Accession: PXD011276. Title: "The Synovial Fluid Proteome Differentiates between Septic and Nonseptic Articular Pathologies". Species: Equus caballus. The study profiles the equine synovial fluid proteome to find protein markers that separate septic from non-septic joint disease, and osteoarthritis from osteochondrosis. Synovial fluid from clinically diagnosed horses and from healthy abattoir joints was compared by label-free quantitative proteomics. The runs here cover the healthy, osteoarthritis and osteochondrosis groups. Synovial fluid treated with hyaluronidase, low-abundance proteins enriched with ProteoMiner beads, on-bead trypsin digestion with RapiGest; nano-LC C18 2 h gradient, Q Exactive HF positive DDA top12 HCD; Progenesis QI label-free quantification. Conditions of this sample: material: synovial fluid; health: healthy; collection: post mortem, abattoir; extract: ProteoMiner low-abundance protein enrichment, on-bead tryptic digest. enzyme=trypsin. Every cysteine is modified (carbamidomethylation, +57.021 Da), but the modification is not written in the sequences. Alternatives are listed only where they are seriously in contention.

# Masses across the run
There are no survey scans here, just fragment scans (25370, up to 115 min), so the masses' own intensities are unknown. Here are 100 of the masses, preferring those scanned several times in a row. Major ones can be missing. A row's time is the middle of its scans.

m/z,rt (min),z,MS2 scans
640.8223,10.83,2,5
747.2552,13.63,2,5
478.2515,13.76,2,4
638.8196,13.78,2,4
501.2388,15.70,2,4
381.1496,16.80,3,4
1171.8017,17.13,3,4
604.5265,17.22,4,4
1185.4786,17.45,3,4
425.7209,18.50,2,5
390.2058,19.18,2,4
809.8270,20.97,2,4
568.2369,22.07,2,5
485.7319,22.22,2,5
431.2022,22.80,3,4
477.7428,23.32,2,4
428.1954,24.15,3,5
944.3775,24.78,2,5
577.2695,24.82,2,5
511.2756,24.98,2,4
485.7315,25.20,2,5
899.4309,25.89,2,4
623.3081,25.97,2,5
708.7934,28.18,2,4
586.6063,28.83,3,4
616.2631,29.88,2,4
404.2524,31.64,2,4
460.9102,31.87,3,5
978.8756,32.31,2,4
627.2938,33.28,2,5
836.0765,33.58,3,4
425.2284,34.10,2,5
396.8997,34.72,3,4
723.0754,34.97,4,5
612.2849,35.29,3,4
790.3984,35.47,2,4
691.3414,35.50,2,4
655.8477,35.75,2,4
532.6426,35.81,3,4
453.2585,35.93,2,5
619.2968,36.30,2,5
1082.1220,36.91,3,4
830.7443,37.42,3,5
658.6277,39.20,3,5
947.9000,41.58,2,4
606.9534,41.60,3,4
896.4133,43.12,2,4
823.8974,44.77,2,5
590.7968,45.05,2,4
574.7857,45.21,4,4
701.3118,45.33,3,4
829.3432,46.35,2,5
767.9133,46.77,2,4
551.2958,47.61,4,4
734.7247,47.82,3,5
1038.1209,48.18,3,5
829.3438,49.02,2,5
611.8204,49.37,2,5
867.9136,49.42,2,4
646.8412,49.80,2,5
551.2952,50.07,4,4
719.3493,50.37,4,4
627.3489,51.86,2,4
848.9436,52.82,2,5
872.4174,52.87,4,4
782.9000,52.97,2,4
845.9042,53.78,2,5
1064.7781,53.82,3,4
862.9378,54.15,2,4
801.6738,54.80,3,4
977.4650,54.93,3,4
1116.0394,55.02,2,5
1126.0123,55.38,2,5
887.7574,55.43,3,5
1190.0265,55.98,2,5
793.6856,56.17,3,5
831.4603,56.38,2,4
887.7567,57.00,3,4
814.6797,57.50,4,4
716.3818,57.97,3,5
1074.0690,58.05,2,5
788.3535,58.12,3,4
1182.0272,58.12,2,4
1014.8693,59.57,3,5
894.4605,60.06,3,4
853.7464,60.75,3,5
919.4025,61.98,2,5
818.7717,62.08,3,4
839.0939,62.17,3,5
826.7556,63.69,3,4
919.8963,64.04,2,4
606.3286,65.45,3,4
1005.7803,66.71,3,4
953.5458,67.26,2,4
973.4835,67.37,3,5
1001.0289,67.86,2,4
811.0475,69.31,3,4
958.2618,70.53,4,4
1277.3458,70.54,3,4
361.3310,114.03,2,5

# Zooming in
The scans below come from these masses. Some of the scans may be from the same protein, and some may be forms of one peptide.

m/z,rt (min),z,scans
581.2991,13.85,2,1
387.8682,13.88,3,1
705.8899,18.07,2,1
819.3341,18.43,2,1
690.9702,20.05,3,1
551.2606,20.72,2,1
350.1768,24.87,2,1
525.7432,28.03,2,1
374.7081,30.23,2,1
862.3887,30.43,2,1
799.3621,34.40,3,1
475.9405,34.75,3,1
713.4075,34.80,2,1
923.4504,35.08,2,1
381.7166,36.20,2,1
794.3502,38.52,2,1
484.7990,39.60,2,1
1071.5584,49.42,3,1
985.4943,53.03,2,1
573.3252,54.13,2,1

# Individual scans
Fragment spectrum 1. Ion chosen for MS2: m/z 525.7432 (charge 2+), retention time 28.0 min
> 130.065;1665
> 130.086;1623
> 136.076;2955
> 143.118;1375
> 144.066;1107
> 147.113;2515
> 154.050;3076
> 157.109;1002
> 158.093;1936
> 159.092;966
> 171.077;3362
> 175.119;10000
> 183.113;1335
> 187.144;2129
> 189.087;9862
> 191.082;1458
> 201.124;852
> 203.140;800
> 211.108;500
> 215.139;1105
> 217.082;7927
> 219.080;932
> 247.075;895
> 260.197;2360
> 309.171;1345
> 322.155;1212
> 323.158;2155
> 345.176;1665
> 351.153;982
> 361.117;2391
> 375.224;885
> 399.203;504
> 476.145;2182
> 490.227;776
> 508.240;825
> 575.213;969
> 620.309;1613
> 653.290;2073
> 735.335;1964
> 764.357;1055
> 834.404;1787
Proposed peptide: SEVDMNDIK 99%
Source protein: Annexin A1 (ANXA1, Q8HZM6)
Peak assignments:
130.086: y(1)-NH3+
147.113: y(1)+
189.087: a(2)+
217.082: b(2)+
260.197: y(2)+
361.117: int(DMN)
375.224: y(3)+
476.145: int(DMND)
620.309: y(5)+
735.335: y(6)+
834.404: y(7)+

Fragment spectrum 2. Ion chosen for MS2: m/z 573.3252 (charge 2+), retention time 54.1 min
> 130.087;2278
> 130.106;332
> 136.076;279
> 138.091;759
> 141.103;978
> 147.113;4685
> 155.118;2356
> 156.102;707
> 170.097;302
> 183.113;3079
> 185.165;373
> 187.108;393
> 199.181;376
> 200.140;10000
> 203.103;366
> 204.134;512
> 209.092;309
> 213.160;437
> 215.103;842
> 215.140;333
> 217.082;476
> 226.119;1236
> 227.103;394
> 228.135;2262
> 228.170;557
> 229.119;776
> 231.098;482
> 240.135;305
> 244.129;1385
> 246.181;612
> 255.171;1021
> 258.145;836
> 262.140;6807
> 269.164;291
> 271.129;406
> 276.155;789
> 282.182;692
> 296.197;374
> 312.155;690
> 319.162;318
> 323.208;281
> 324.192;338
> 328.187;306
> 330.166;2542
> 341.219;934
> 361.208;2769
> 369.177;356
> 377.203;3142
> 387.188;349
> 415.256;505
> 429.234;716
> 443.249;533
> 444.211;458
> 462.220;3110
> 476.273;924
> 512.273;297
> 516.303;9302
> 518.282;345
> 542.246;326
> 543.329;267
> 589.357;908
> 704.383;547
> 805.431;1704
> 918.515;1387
Proposed peptide: NLLTDLVTEK 99%
Source protein: Pregnancy zone protein (LOC100061763, F6REX3)
Peak assignments:
130.087: y(1)-NH3+
147.113: y(1)+
185.165: int(LV-CO)
200.140: a(2)+
203.103: int(TE-CO)
213.160: int(LV)
215.140: int(LT)
217.082: int(TD)
228.135: b(2)+
229.119: int(DL)
231.098: int(TE)
258.145: y(2)-H2O+
276.155: y(2)+
312.155: int(LTD-H2O)
323.208: b(3)-H2O+
324.192: b(3)-NH3+
328.187: int(DLV)
330.166: int(LTD)
341.219: b(3)+
377.203: y(3)+
429.234: int(TDLV)
443.249: int(LLTD)
476.273: y(4)+
516.303: y(9)++
589.357: y(5)+
704.383: y(6)+
805.431: y(7)+
918.515: y(8)+

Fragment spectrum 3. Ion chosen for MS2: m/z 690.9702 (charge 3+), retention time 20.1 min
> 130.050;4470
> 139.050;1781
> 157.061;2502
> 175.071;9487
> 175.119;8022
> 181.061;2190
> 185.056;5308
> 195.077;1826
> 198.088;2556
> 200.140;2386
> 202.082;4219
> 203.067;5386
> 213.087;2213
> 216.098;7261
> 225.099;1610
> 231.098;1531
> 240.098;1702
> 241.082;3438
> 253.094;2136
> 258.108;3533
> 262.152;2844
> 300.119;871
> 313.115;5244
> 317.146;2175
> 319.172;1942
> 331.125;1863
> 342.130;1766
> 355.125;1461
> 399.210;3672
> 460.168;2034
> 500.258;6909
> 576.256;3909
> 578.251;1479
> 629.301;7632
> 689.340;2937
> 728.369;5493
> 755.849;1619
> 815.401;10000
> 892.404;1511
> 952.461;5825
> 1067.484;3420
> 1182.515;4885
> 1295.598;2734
Proposed peptide: DSQETSQLDDHSVETHSR 99%
Source protein: Secreted phosphoprotein 1 (SPP1, F7AYC1)
Peak assignments:
175.071: a(2)+
175.119: y(1)+
185.056: b(2)-H2O+
198.088: int(SQ-H2O)
203.067: b(2)+
213.087: int(ET-H2O)
216.098: int(SQ)
225.099: int(HS)
231.098: int(ET)
240.098: int(QE-H2O)
253.094: int(DH)
258.108: int(QE)
262.152: y(2)+
313.115: b(3)-H2O+
317.146: int(TSQ)
331.125: b(3)+
399.210: y(3)+
460.168: b(4)+
500.258: y(4)+
629.301: y(5)+
728.369: y(6)+
755.849: y(13)++
815.401: y(7)+
952.461: y(8)+
1067.484: y(9)+
1182.515: y(10)+
1295.598: y(11)+

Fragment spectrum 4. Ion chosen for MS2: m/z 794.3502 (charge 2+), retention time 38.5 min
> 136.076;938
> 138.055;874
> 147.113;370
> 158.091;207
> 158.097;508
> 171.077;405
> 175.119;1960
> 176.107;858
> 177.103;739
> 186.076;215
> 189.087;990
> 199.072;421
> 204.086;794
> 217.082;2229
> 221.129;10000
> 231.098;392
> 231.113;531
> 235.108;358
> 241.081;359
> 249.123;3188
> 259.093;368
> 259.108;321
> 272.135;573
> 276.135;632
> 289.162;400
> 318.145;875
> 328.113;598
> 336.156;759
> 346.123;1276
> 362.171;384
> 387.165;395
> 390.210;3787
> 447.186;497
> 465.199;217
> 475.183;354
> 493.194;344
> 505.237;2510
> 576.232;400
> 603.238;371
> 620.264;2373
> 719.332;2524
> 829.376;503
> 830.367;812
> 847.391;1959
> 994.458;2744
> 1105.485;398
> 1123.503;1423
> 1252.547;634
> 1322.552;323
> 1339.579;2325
Proposed peptide: TFSEEFQVDDTNR 99%
Source protein: Pregnancy zone protein (LOC100061763, F6REX3)
Peak assignments:
158.091: y(1)-NH3+
175.119: y(1)+
189.087: int(SE-CO)
199.072: int(SE-H2O)
217.082: int(SE)
221.129: a(2)+
231.098: int(EE-CO)
231.113: b(2)-H2O+
235.108: int(FS)
241.081: int(EE-H2O)
249.123: b(2)+
259.093: int(EE)
272.135: y(2)-NH3+
276.135: int(FQ)
289.162: y(2)+
318.145: b(3)-H2O+
328.113: int(SEE-H2O)
336.156: b(3)+
346.123: int(SEE)
390.210: y(3)+
447.186: b(4)-H2O+
465.199: b(4)+
493.194: int(FSEE)
505.237: y(4)+
576.232: b(5)-H2O+
603.238: y(5)-NH3+
620.264: y(5)+
719.332: y(6)+
829.376: y(7)-H2O+
830.367: y(7)-NH3+
847.391: y(7)+
994.458: y(8)+
1105.485: y(9)-H2O+
1123.503: y(9)+
1252.547: y(10)+
1322.552: y(11)-NH3+
1339.579: y(11)+

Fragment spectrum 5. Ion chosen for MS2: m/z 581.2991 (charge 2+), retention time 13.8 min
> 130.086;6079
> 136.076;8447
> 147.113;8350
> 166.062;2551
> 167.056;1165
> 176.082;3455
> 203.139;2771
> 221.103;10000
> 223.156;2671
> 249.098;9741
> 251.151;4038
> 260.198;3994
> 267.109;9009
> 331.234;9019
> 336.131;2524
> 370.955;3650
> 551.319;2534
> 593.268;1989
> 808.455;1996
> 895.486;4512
Proposed peptide: EHSKEYQLK 99%
Source protein: Secreted phosphoprotein 1 (SPP1, F7AYC1)
Peak assignments:
130.086: y(1)-NH3+
136.076: Y immonium
147.113: y(1)+
249.098: b(2)-H2O+
260.198: y(2)+
267.109: b(2)+
336.131: b(3)-H2O+
551.319: y(4)+
593.268: b(5)-H2O+
808.455: y(6)+
895.486: y(7)+

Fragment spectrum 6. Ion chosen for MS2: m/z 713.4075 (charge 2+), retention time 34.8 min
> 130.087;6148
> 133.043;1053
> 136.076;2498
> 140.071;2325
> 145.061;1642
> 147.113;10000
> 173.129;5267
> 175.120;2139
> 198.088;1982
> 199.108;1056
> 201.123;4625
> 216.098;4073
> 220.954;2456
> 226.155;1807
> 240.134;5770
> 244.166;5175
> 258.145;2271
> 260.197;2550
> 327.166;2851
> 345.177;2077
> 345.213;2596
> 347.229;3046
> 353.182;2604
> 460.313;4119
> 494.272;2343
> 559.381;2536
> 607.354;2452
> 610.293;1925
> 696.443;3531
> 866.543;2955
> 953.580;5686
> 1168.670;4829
Proposed peptide: GSISQSGIHVLSIK 99%
Source protein: Pregnancy zone protein (LOC100061763, F6REX3)
Peak assignments:
130.087: y(1)-NH3+
145.061: b(2)+
147.113: y(1)+
173.129: int(SI-CO)
198.088: int(SQ-H2O)
201.123: int(SI)
216.098: int(SQ)
240.134: b(3)-H2O+
258.145: b(3)+
260.197: y(2)+
327.166: b(4)-H2O+
345.177: b(4)+
347.229: y(3)+
460.313: y(4)+
559.381: y(5)+
696.443: y(6)+
866.543: y(8)+
953.580: y(9)+
1168.670: y(11)+

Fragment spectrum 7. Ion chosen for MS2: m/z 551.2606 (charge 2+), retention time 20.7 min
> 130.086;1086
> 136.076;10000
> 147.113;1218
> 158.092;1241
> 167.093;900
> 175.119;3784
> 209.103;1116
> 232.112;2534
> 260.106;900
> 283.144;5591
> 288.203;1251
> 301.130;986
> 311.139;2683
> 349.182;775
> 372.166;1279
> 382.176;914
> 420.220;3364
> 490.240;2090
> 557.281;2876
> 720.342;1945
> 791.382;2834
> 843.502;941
Proposed peptide: YFAYHASSR 99%
Source protein: Adiponectin A (C1QB, F7BUV8)
Peak assignments:
136.076: Y immonium
158.092: y(1)-NH3+
175.119: y(1)+
209.103: int(HA)
283.144: a(2)+
301.130: int(YH)
311.139: b(2)+
349.182: y(3)+
372.166: int(AYH)
382.176: b(3)+
420.220: y(4)+
557.281: y(5)+
720.342: y(6)+
791.382: y(7)+

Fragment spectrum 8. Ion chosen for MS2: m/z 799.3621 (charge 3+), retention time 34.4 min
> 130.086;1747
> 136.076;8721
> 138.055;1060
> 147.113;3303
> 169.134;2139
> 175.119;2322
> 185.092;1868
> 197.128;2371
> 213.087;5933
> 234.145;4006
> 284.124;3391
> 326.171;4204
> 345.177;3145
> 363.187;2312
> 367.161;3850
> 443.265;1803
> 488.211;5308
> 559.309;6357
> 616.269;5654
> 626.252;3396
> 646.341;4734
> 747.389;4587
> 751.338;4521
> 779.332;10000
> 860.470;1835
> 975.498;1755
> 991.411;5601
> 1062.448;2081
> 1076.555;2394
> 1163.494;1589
Proposed peptide: RSEDQYPDATEEDLTSPVESK 99%
Source protein: Secreted phosphoprotein 1 (SPP1, F7AYC1)
Peak assignments:
130.086: y(1)-NH3+
136.076: Y immonium
147.113: y(1)+
169.134: int(PV-CO)
185.092: int(SP)
197.128: int(PV)
213.087: int(PD)
234.145: y(2)+
284.124: int(PDA)
326.171: int(PVE)
345.177: y(3)-H2O+
363.187: y(3)+
488.211: b(4)+
559.309: y(5)+
616.269: b(5)+
646.341: y(6)+
747.389: y(7)+
751.338: a(6)+
779.332: b(6)+
860.470: y(8)+
975.498: y(9)+
991.411: b(8)+
1062.448: b(9)+
1163.494: b(10)+

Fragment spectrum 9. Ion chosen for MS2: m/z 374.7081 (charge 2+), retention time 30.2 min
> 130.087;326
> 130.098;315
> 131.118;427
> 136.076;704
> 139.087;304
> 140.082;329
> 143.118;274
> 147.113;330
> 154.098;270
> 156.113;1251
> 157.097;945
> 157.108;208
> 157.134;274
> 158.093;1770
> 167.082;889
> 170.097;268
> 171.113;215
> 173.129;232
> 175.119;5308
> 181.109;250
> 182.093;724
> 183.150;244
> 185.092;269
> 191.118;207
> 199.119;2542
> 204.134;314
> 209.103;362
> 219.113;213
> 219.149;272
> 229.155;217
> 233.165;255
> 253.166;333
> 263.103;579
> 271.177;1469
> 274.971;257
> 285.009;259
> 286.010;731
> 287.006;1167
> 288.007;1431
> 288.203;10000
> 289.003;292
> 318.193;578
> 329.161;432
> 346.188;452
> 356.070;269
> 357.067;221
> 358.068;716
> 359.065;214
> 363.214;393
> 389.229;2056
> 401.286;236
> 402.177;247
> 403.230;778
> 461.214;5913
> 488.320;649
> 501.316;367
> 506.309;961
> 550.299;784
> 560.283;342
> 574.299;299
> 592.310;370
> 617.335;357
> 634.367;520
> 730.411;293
Proposed peptide: GGQFAIR 90%
Source protein: Mitochondrial import receptor subunit TOM7 homolog (TOMM7, A0A9L0SS98)
Peak assignments:
157.108: y(1)-H2O+
158.093: y(1)-NH3+
175.119: y(1)+
191.118: int(FA-CO)
219.113: int(FA)
271.177: y(2)-NH3+
288.203: y(2)+
461.214: b(5)+
506.309: y(4)+
574.299: b(6)+
617.335: y(5)-NH3+
634.367: y(5)+

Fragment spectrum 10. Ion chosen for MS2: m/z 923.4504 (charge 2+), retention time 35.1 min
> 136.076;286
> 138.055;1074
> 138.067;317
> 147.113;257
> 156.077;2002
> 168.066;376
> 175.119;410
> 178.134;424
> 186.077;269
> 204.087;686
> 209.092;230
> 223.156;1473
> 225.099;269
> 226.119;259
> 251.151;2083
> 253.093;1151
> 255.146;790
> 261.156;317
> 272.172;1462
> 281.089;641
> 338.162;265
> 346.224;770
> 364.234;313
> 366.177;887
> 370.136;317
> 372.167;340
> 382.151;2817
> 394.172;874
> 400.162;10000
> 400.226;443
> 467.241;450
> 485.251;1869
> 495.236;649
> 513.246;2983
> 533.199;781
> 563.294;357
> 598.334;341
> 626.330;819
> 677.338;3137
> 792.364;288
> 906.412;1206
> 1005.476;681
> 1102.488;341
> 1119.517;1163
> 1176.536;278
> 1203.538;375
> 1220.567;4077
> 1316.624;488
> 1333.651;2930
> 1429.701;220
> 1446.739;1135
Proposed peptide: FDHLITNVNDNYQPR 99%
Source protein: Adiponectin A (C1QB, F7BUV8)
Peak assignments:
136.076: Y immonium
175.119: y(1)+
223.156: int(HL-CO)
225.099: int(DH-CO)
226.119: int(QP)
251.151: int(HL)
253.093: int(DH)
255.146: y(2)-NH3+
272.172: y(2)+
364.234: int(HLI)
366.177: int(DHL)
372.167: a(3)+
382.151: b(3)-H2O+
400.162: b(3)+
400.226: y(3)+
485.251: a(4)+
495.236: b(4)-H2O+
513.246: b(4)+
563.294: y(4)+
598.334: a(5)+
626.330: b(5)+
677.338: y(5)+
792.364: y(6)+
906.412: y(7)+
1005.476: y(8)+
1102.488: y(9)-NH3+
1119.517: y(9)+
1203.538: y(10)-NH3+
1220.567: y(10)+
1316.624: y(11)-NH3+
1333.651: y(11)+
1429.701: y(12)-NH3+
1446.739: y(12)+

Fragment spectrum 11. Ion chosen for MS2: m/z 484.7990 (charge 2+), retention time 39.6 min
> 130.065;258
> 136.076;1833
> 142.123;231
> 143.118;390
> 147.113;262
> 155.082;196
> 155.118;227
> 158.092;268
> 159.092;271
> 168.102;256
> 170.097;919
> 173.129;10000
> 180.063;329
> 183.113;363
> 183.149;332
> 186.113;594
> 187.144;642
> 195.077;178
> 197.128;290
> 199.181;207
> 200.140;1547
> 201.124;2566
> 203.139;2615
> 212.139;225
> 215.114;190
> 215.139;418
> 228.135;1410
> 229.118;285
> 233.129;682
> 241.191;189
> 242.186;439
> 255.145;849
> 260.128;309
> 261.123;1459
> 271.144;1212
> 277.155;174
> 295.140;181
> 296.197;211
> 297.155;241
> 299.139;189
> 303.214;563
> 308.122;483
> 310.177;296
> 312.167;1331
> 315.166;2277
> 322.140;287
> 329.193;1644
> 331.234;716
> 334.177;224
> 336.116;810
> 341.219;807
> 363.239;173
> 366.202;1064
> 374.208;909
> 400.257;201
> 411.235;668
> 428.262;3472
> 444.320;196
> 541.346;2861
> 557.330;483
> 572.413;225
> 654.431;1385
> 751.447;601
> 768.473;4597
Proposed peptide: SLNLKH[Oxidation]IK 40%; else another sequence or form 60%
Source protein: Spliceosome RNA helicase DDX39B (DDX39B, A0A5F5PW07), if the peptide is right
Peak assignments:
147.113: y(1)+
173.129: a(2)+
183.113: b(2)-H2O+
200.140: int(LN-CO)
201.124: b(2)+
228.135: int(LN)
242.186: y(2)-H2O+
297.155: b(3)-H2O+
315.166: b(3)+
341.219: int(LNL)
541.346: y(4)+
654.431: y(5)+
751.447: y(6)-NH3+
768.473: y(6)+

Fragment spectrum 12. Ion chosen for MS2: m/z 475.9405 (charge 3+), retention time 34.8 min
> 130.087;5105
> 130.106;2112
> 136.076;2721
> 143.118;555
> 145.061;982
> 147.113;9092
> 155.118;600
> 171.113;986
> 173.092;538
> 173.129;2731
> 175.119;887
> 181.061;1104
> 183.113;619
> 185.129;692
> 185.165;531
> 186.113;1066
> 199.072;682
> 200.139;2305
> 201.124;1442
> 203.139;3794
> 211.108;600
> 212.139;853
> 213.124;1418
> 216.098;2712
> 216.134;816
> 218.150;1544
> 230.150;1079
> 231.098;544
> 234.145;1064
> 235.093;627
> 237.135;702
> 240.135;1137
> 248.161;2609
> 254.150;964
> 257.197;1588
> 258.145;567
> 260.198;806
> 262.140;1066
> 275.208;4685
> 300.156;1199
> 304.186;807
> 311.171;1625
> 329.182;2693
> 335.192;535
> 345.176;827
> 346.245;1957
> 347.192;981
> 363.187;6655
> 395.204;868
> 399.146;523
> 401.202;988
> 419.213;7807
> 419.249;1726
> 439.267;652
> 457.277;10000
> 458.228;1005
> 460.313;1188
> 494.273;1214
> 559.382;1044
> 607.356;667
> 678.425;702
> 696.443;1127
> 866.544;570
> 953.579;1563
Same neutral mass as scan 6, in a different charge state and at about the same time. Recurring here: scan 6's b(4)+, y(1)+, y(2)+, y(4)+, y(5)+, y(6)+, y(8)+ and y(9)+.
Proposed peptide: GSISQSGIHVLSIK 99%
Source protein: Pregnancy zone protein (LOC100061763, F6REX3)
Peak assignments:
130.087: y(1)-NH3+
145.061: b(2)+
147.113: y(1)+
230.150: a(3)+
240.135: b(3)-H2O+
258.145: b(3)+
260.198: y(2)+
311.171: int(ISQ-H2O)
329.182: int(ISQ)
345.176: b(4)+
395.204: int(SGIH)
460.313: y(4)+
559.382: y(5)+
678.425: y(6)-H2O+
696.443: y(6)+
866.544: y(8)+
953.579: y(9)+

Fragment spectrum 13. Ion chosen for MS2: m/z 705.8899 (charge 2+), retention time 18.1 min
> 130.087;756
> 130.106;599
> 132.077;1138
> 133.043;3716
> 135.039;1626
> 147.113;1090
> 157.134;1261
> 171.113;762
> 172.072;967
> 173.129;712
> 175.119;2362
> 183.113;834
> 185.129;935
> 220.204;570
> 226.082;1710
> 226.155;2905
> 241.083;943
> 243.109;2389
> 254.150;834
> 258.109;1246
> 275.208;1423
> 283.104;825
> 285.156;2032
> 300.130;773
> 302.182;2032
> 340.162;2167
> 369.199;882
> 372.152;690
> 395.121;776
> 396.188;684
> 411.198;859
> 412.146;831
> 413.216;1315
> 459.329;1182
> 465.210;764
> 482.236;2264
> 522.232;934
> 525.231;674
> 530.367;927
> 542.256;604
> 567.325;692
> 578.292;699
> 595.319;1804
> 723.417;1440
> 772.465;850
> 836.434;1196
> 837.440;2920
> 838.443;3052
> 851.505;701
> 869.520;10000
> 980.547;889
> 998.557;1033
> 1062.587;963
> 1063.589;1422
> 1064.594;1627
Proposed peptide: LGNQEPGGQAALKK 99%
Source protein: Serpin family F member 2 (SERPINF2, A0A9L0TER8)
Peak assignments:
130.087: y(1)-NH3+
147.113: y(1)+
171.113: b(2)+
243.109: int(GGQ)
275.208: y(2)+
285.156: b(3)+
300.130: int(GNQ)
340.162: int(PGGQ)
372.152: int(NQE)
396.188: b(4)-NH3+
411.198: int(PGGQA)
413.216: b(4)+
459.329: y(4)+
482.236: int(PGGQAA)
525.231: b(5)-NH3+
530.367: y(5)+
542.256: b(5)+
772.465: y(8)+
869.520: y(9)+
980.547: y(10)-H2O+
998.557: y(10)+

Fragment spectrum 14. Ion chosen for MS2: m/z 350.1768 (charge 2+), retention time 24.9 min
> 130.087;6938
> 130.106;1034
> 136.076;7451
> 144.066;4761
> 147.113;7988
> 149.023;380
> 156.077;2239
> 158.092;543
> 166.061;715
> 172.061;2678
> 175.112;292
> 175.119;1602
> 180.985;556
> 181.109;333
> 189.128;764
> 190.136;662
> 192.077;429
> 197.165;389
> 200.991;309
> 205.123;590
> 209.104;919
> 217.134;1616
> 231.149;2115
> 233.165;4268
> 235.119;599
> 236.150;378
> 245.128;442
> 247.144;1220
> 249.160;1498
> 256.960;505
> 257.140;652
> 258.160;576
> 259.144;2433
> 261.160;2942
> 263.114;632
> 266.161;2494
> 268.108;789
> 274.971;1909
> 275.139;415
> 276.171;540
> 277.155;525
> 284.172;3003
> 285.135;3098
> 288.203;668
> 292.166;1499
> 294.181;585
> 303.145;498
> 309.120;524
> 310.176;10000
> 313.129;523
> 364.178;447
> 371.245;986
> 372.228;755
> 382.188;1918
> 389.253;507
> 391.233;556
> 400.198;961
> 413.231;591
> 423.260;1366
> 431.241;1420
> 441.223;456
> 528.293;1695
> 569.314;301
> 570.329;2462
Proposed peptide: unknown

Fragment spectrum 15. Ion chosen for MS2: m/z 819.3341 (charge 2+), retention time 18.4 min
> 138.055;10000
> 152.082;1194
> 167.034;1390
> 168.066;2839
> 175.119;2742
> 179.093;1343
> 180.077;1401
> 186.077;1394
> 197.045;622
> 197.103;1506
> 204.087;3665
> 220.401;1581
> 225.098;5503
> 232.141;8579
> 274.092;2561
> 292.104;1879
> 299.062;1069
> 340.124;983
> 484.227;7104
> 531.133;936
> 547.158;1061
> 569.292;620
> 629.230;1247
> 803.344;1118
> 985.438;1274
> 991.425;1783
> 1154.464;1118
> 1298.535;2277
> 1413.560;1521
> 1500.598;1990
Proposed peptide: HSDGSYSTFGDHDGR 99%
Source protein: Pregnancy zone protein (LOC100061763, F6REX3)
Peak assignments:
175.119: y(1)+
197.103: a(2)+
225.098: b(2)+
232.141: y(2)+
340.124: b(3)+
484.227: y(4)+
629.230: b(6)-H2O+
803.344: y(7)+
991.425: y(9)+
1298.535: y(12)+
1413.560: y(13)+
1500.598: y(14)+

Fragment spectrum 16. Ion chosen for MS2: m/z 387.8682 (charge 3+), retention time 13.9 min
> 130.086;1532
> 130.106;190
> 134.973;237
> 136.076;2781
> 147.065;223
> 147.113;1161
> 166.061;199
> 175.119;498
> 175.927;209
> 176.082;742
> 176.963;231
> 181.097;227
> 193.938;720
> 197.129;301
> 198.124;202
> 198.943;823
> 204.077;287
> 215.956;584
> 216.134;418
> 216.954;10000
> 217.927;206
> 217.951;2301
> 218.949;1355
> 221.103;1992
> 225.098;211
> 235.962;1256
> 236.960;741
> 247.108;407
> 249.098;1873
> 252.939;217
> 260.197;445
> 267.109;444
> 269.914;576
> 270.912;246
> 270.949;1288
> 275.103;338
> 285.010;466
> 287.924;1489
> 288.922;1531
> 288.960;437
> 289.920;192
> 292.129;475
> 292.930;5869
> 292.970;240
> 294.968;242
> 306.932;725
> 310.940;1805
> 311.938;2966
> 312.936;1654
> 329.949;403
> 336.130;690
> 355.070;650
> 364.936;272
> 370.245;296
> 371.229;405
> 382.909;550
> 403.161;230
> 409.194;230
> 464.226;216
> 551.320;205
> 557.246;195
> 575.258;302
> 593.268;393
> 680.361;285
Same neutral mass as scan 5, at another charge and at about the same time. Shared peaks include scan 5's b(2)+, y(1)+, y(2)+ and y(4)+.
Proposed peptide: EHSKEYQLK 99%
Source protein: Secreted phosphoprotein 1 (SPP1, F7AYC1)
Peak assignments:
130.086: y(1)-NH3+
136.076: Y immonium
147.113: y(1)+
249.098: b(2)-H2O+
260.197: y(2)+
267.109: b(2)+
336.130: b(3)-H2O+
370.245: y(3)-H2O+
371.229: y(3)-NH3+
464.226: b(4)-H2O+
551.320: y(4)+
593.268: b(5)-H2O+
680.361: y(5)+

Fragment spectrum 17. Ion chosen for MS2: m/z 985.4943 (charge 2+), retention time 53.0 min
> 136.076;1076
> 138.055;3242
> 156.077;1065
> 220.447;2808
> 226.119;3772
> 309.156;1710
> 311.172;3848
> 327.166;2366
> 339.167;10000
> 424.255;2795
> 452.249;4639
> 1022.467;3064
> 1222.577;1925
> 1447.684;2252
Proposed peptide: [Gln->pyro-Glu]-QNLLAPQTVSSEETDNLK 90%
Source protein: Secreted phosphoprotein 1 (SPP1, F7AYC1)
Peak assignments:
226.119: int(PQ)
309.156: int(PQT-H2O)
311.172: a(3)+
327.166: int(PQT)
339.167: b(3)+
424.255: a(4)+
452.249: b(4)+
1022.467: y(9)+
1222.577: y(11)+
1447.684: y(13)+

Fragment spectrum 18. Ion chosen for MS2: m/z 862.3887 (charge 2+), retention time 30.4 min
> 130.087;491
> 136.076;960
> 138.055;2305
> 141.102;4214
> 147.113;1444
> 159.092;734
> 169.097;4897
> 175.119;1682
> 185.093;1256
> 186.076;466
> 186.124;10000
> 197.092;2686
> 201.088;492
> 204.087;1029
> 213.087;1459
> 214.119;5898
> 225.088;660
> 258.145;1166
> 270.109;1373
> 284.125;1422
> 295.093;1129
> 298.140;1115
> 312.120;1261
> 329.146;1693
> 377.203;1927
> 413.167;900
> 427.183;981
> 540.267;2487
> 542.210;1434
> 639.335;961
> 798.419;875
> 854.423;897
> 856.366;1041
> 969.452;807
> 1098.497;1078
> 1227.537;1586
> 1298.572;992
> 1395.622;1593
Proposed peptide: NVDPAEEDTNVYTEK 99%
Source protein: Syndecan (SDC2, A0A9L0SMB2)
Peak assignments:
130.087: y(1)-NH3+
136.076: Y immonium
141.102: int(PA-CO)
147.113: y(1)+
169.097: int(PA)
185.093: int(DP-CO)
186.124: a(2)+
197.092: b(2)-NH3+
201.088: int(AE)
213.087: int(DP)
214.119: b(2)+
258.145: y(2)-H2O+
284.125: int(DPA)
298.140: int(PAE)
312.120: b(3)-NH3+
329.146: b(3)+
377.203: y(3)+
413.167: int(DPAE)
427.183: int(PAEE)
540.267: y(4)+
542.210: int(PAEED)
639.335: y(5)+
854.423: y(7)+
969.452: y(8)+
1098.497: y(9)+
1227.537: y(10)+
1298.572: y(11)+
1395.622: y(12)+

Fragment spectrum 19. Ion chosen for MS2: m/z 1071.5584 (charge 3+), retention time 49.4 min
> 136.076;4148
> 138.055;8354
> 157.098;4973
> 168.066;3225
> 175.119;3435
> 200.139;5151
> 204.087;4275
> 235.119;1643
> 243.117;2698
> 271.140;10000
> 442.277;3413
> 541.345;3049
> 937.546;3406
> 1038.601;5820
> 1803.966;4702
Proposed peptide: GVNIGGAGSYIYEKPSAEGPQVTGPIEVPVAR 90%
Source protein: Cysteine-rich protein 2 (CRIP2, A0A9L0SV04)
Peak assignments:
136.076: Y immonium
157.098: b(2)+
175.119: y(1)+
271.140: b(3)+
442.277: y(4)+
541.345: y(5)+
937.546: y(9)+
1038.601: y(10)+
1803.966: y(18)+

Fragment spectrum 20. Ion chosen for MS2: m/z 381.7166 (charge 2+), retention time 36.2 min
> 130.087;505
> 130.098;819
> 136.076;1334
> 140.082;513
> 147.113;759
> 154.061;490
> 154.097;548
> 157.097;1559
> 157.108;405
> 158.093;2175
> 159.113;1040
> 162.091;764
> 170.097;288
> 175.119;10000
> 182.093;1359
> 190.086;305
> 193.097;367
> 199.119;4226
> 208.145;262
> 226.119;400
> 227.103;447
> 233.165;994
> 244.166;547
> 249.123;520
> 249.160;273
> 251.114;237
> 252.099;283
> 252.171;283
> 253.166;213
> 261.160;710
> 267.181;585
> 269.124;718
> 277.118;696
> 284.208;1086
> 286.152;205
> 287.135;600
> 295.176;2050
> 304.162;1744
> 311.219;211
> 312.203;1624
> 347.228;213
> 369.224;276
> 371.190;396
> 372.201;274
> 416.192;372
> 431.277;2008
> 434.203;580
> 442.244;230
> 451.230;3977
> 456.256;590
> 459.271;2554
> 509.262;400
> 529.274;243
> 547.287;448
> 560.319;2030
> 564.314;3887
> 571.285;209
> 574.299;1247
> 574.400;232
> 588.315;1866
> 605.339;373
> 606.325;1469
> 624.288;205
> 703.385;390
Proposed peptide: no peptide assigned

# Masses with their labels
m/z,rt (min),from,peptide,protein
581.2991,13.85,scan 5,EHSKEYQLK,SPP1
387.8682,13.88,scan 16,EHSKEYQLK,SPP1
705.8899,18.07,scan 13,LGNQEPGGQAALKK,SERPINF2
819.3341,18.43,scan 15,HSDGSYSTFGDHDGR,Pregnancy zone protein (F6REX3)
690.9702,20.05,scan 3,DSQETSQLDDHSVETHSR,SPP1
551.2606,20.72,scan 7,YFAYHASSR,C1QB
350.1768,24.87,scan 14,not assigned,-
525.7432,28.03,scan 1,SEVDMNDIK,ANXA1
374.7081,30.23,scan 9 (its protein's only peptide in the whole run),GGQFAIR,TOMM7 (rests on one peptide)
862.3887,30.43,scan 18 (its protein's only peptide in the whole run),NVDPAEEDTNVYTEK,SDC2 (rests on one peptide)
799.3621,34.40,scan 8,RSEDQYPDATEEDLTSPVESK,SPP1
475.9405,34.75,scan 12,GSISQSGIHVLSIK,Pregnancy zone protein (F6REX3)
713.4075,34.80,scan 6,GSISQSGIHVLSIK,Pregnancy zone protein (F6REX3)
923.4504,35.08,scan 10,FDHLITNVNDNYQPR,C1QB
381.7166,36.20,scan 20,not assigned,-
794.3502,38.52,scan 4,TFSEEFQVDDTNR,Pregnancy zone protein (F6REX3)
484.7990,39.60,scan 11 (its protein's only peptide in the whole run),SLNLKH[Oxidation]IK (only a guess),"DDX39B, if the peptide is right (rests on one peptide)"
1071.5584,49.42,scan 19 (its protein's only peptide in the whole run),GVNIGGAGSYIYEKPSAEGPQVTGPIEVPVAR,CRIP2 (rests on one peptide)
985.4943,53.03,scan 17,[Gln->pyro-Glu]-QNLLAPQTVSSEETDNLK,SPP1
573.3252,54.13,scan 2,NLLTDLVTEK,Pregnancy zone protein (F6REX3)

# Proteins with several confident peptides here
- Scans 2, 4, 6, 12 and 15: 4 peptides of Pregnancy zone protein (LOC100061763, F6REX3). These scans cover residues 71-80, 501-514, 1026-1040 and 1290-1302 of its 1477 residues.
- Scans 3, 5, 8, 16 and 17: 4 peptides of Secreted phosphoprotein 1 (SPP1, F7AYC1). These scans cover residues 52-69, 175-195 and 222-248 of its 313 residues.
- Scans 7 and 10: 2 peptides of Adiponectin A (C1QB, F7BUV8). These scans cover residues 141-155 and 168-176 of its 252 residues.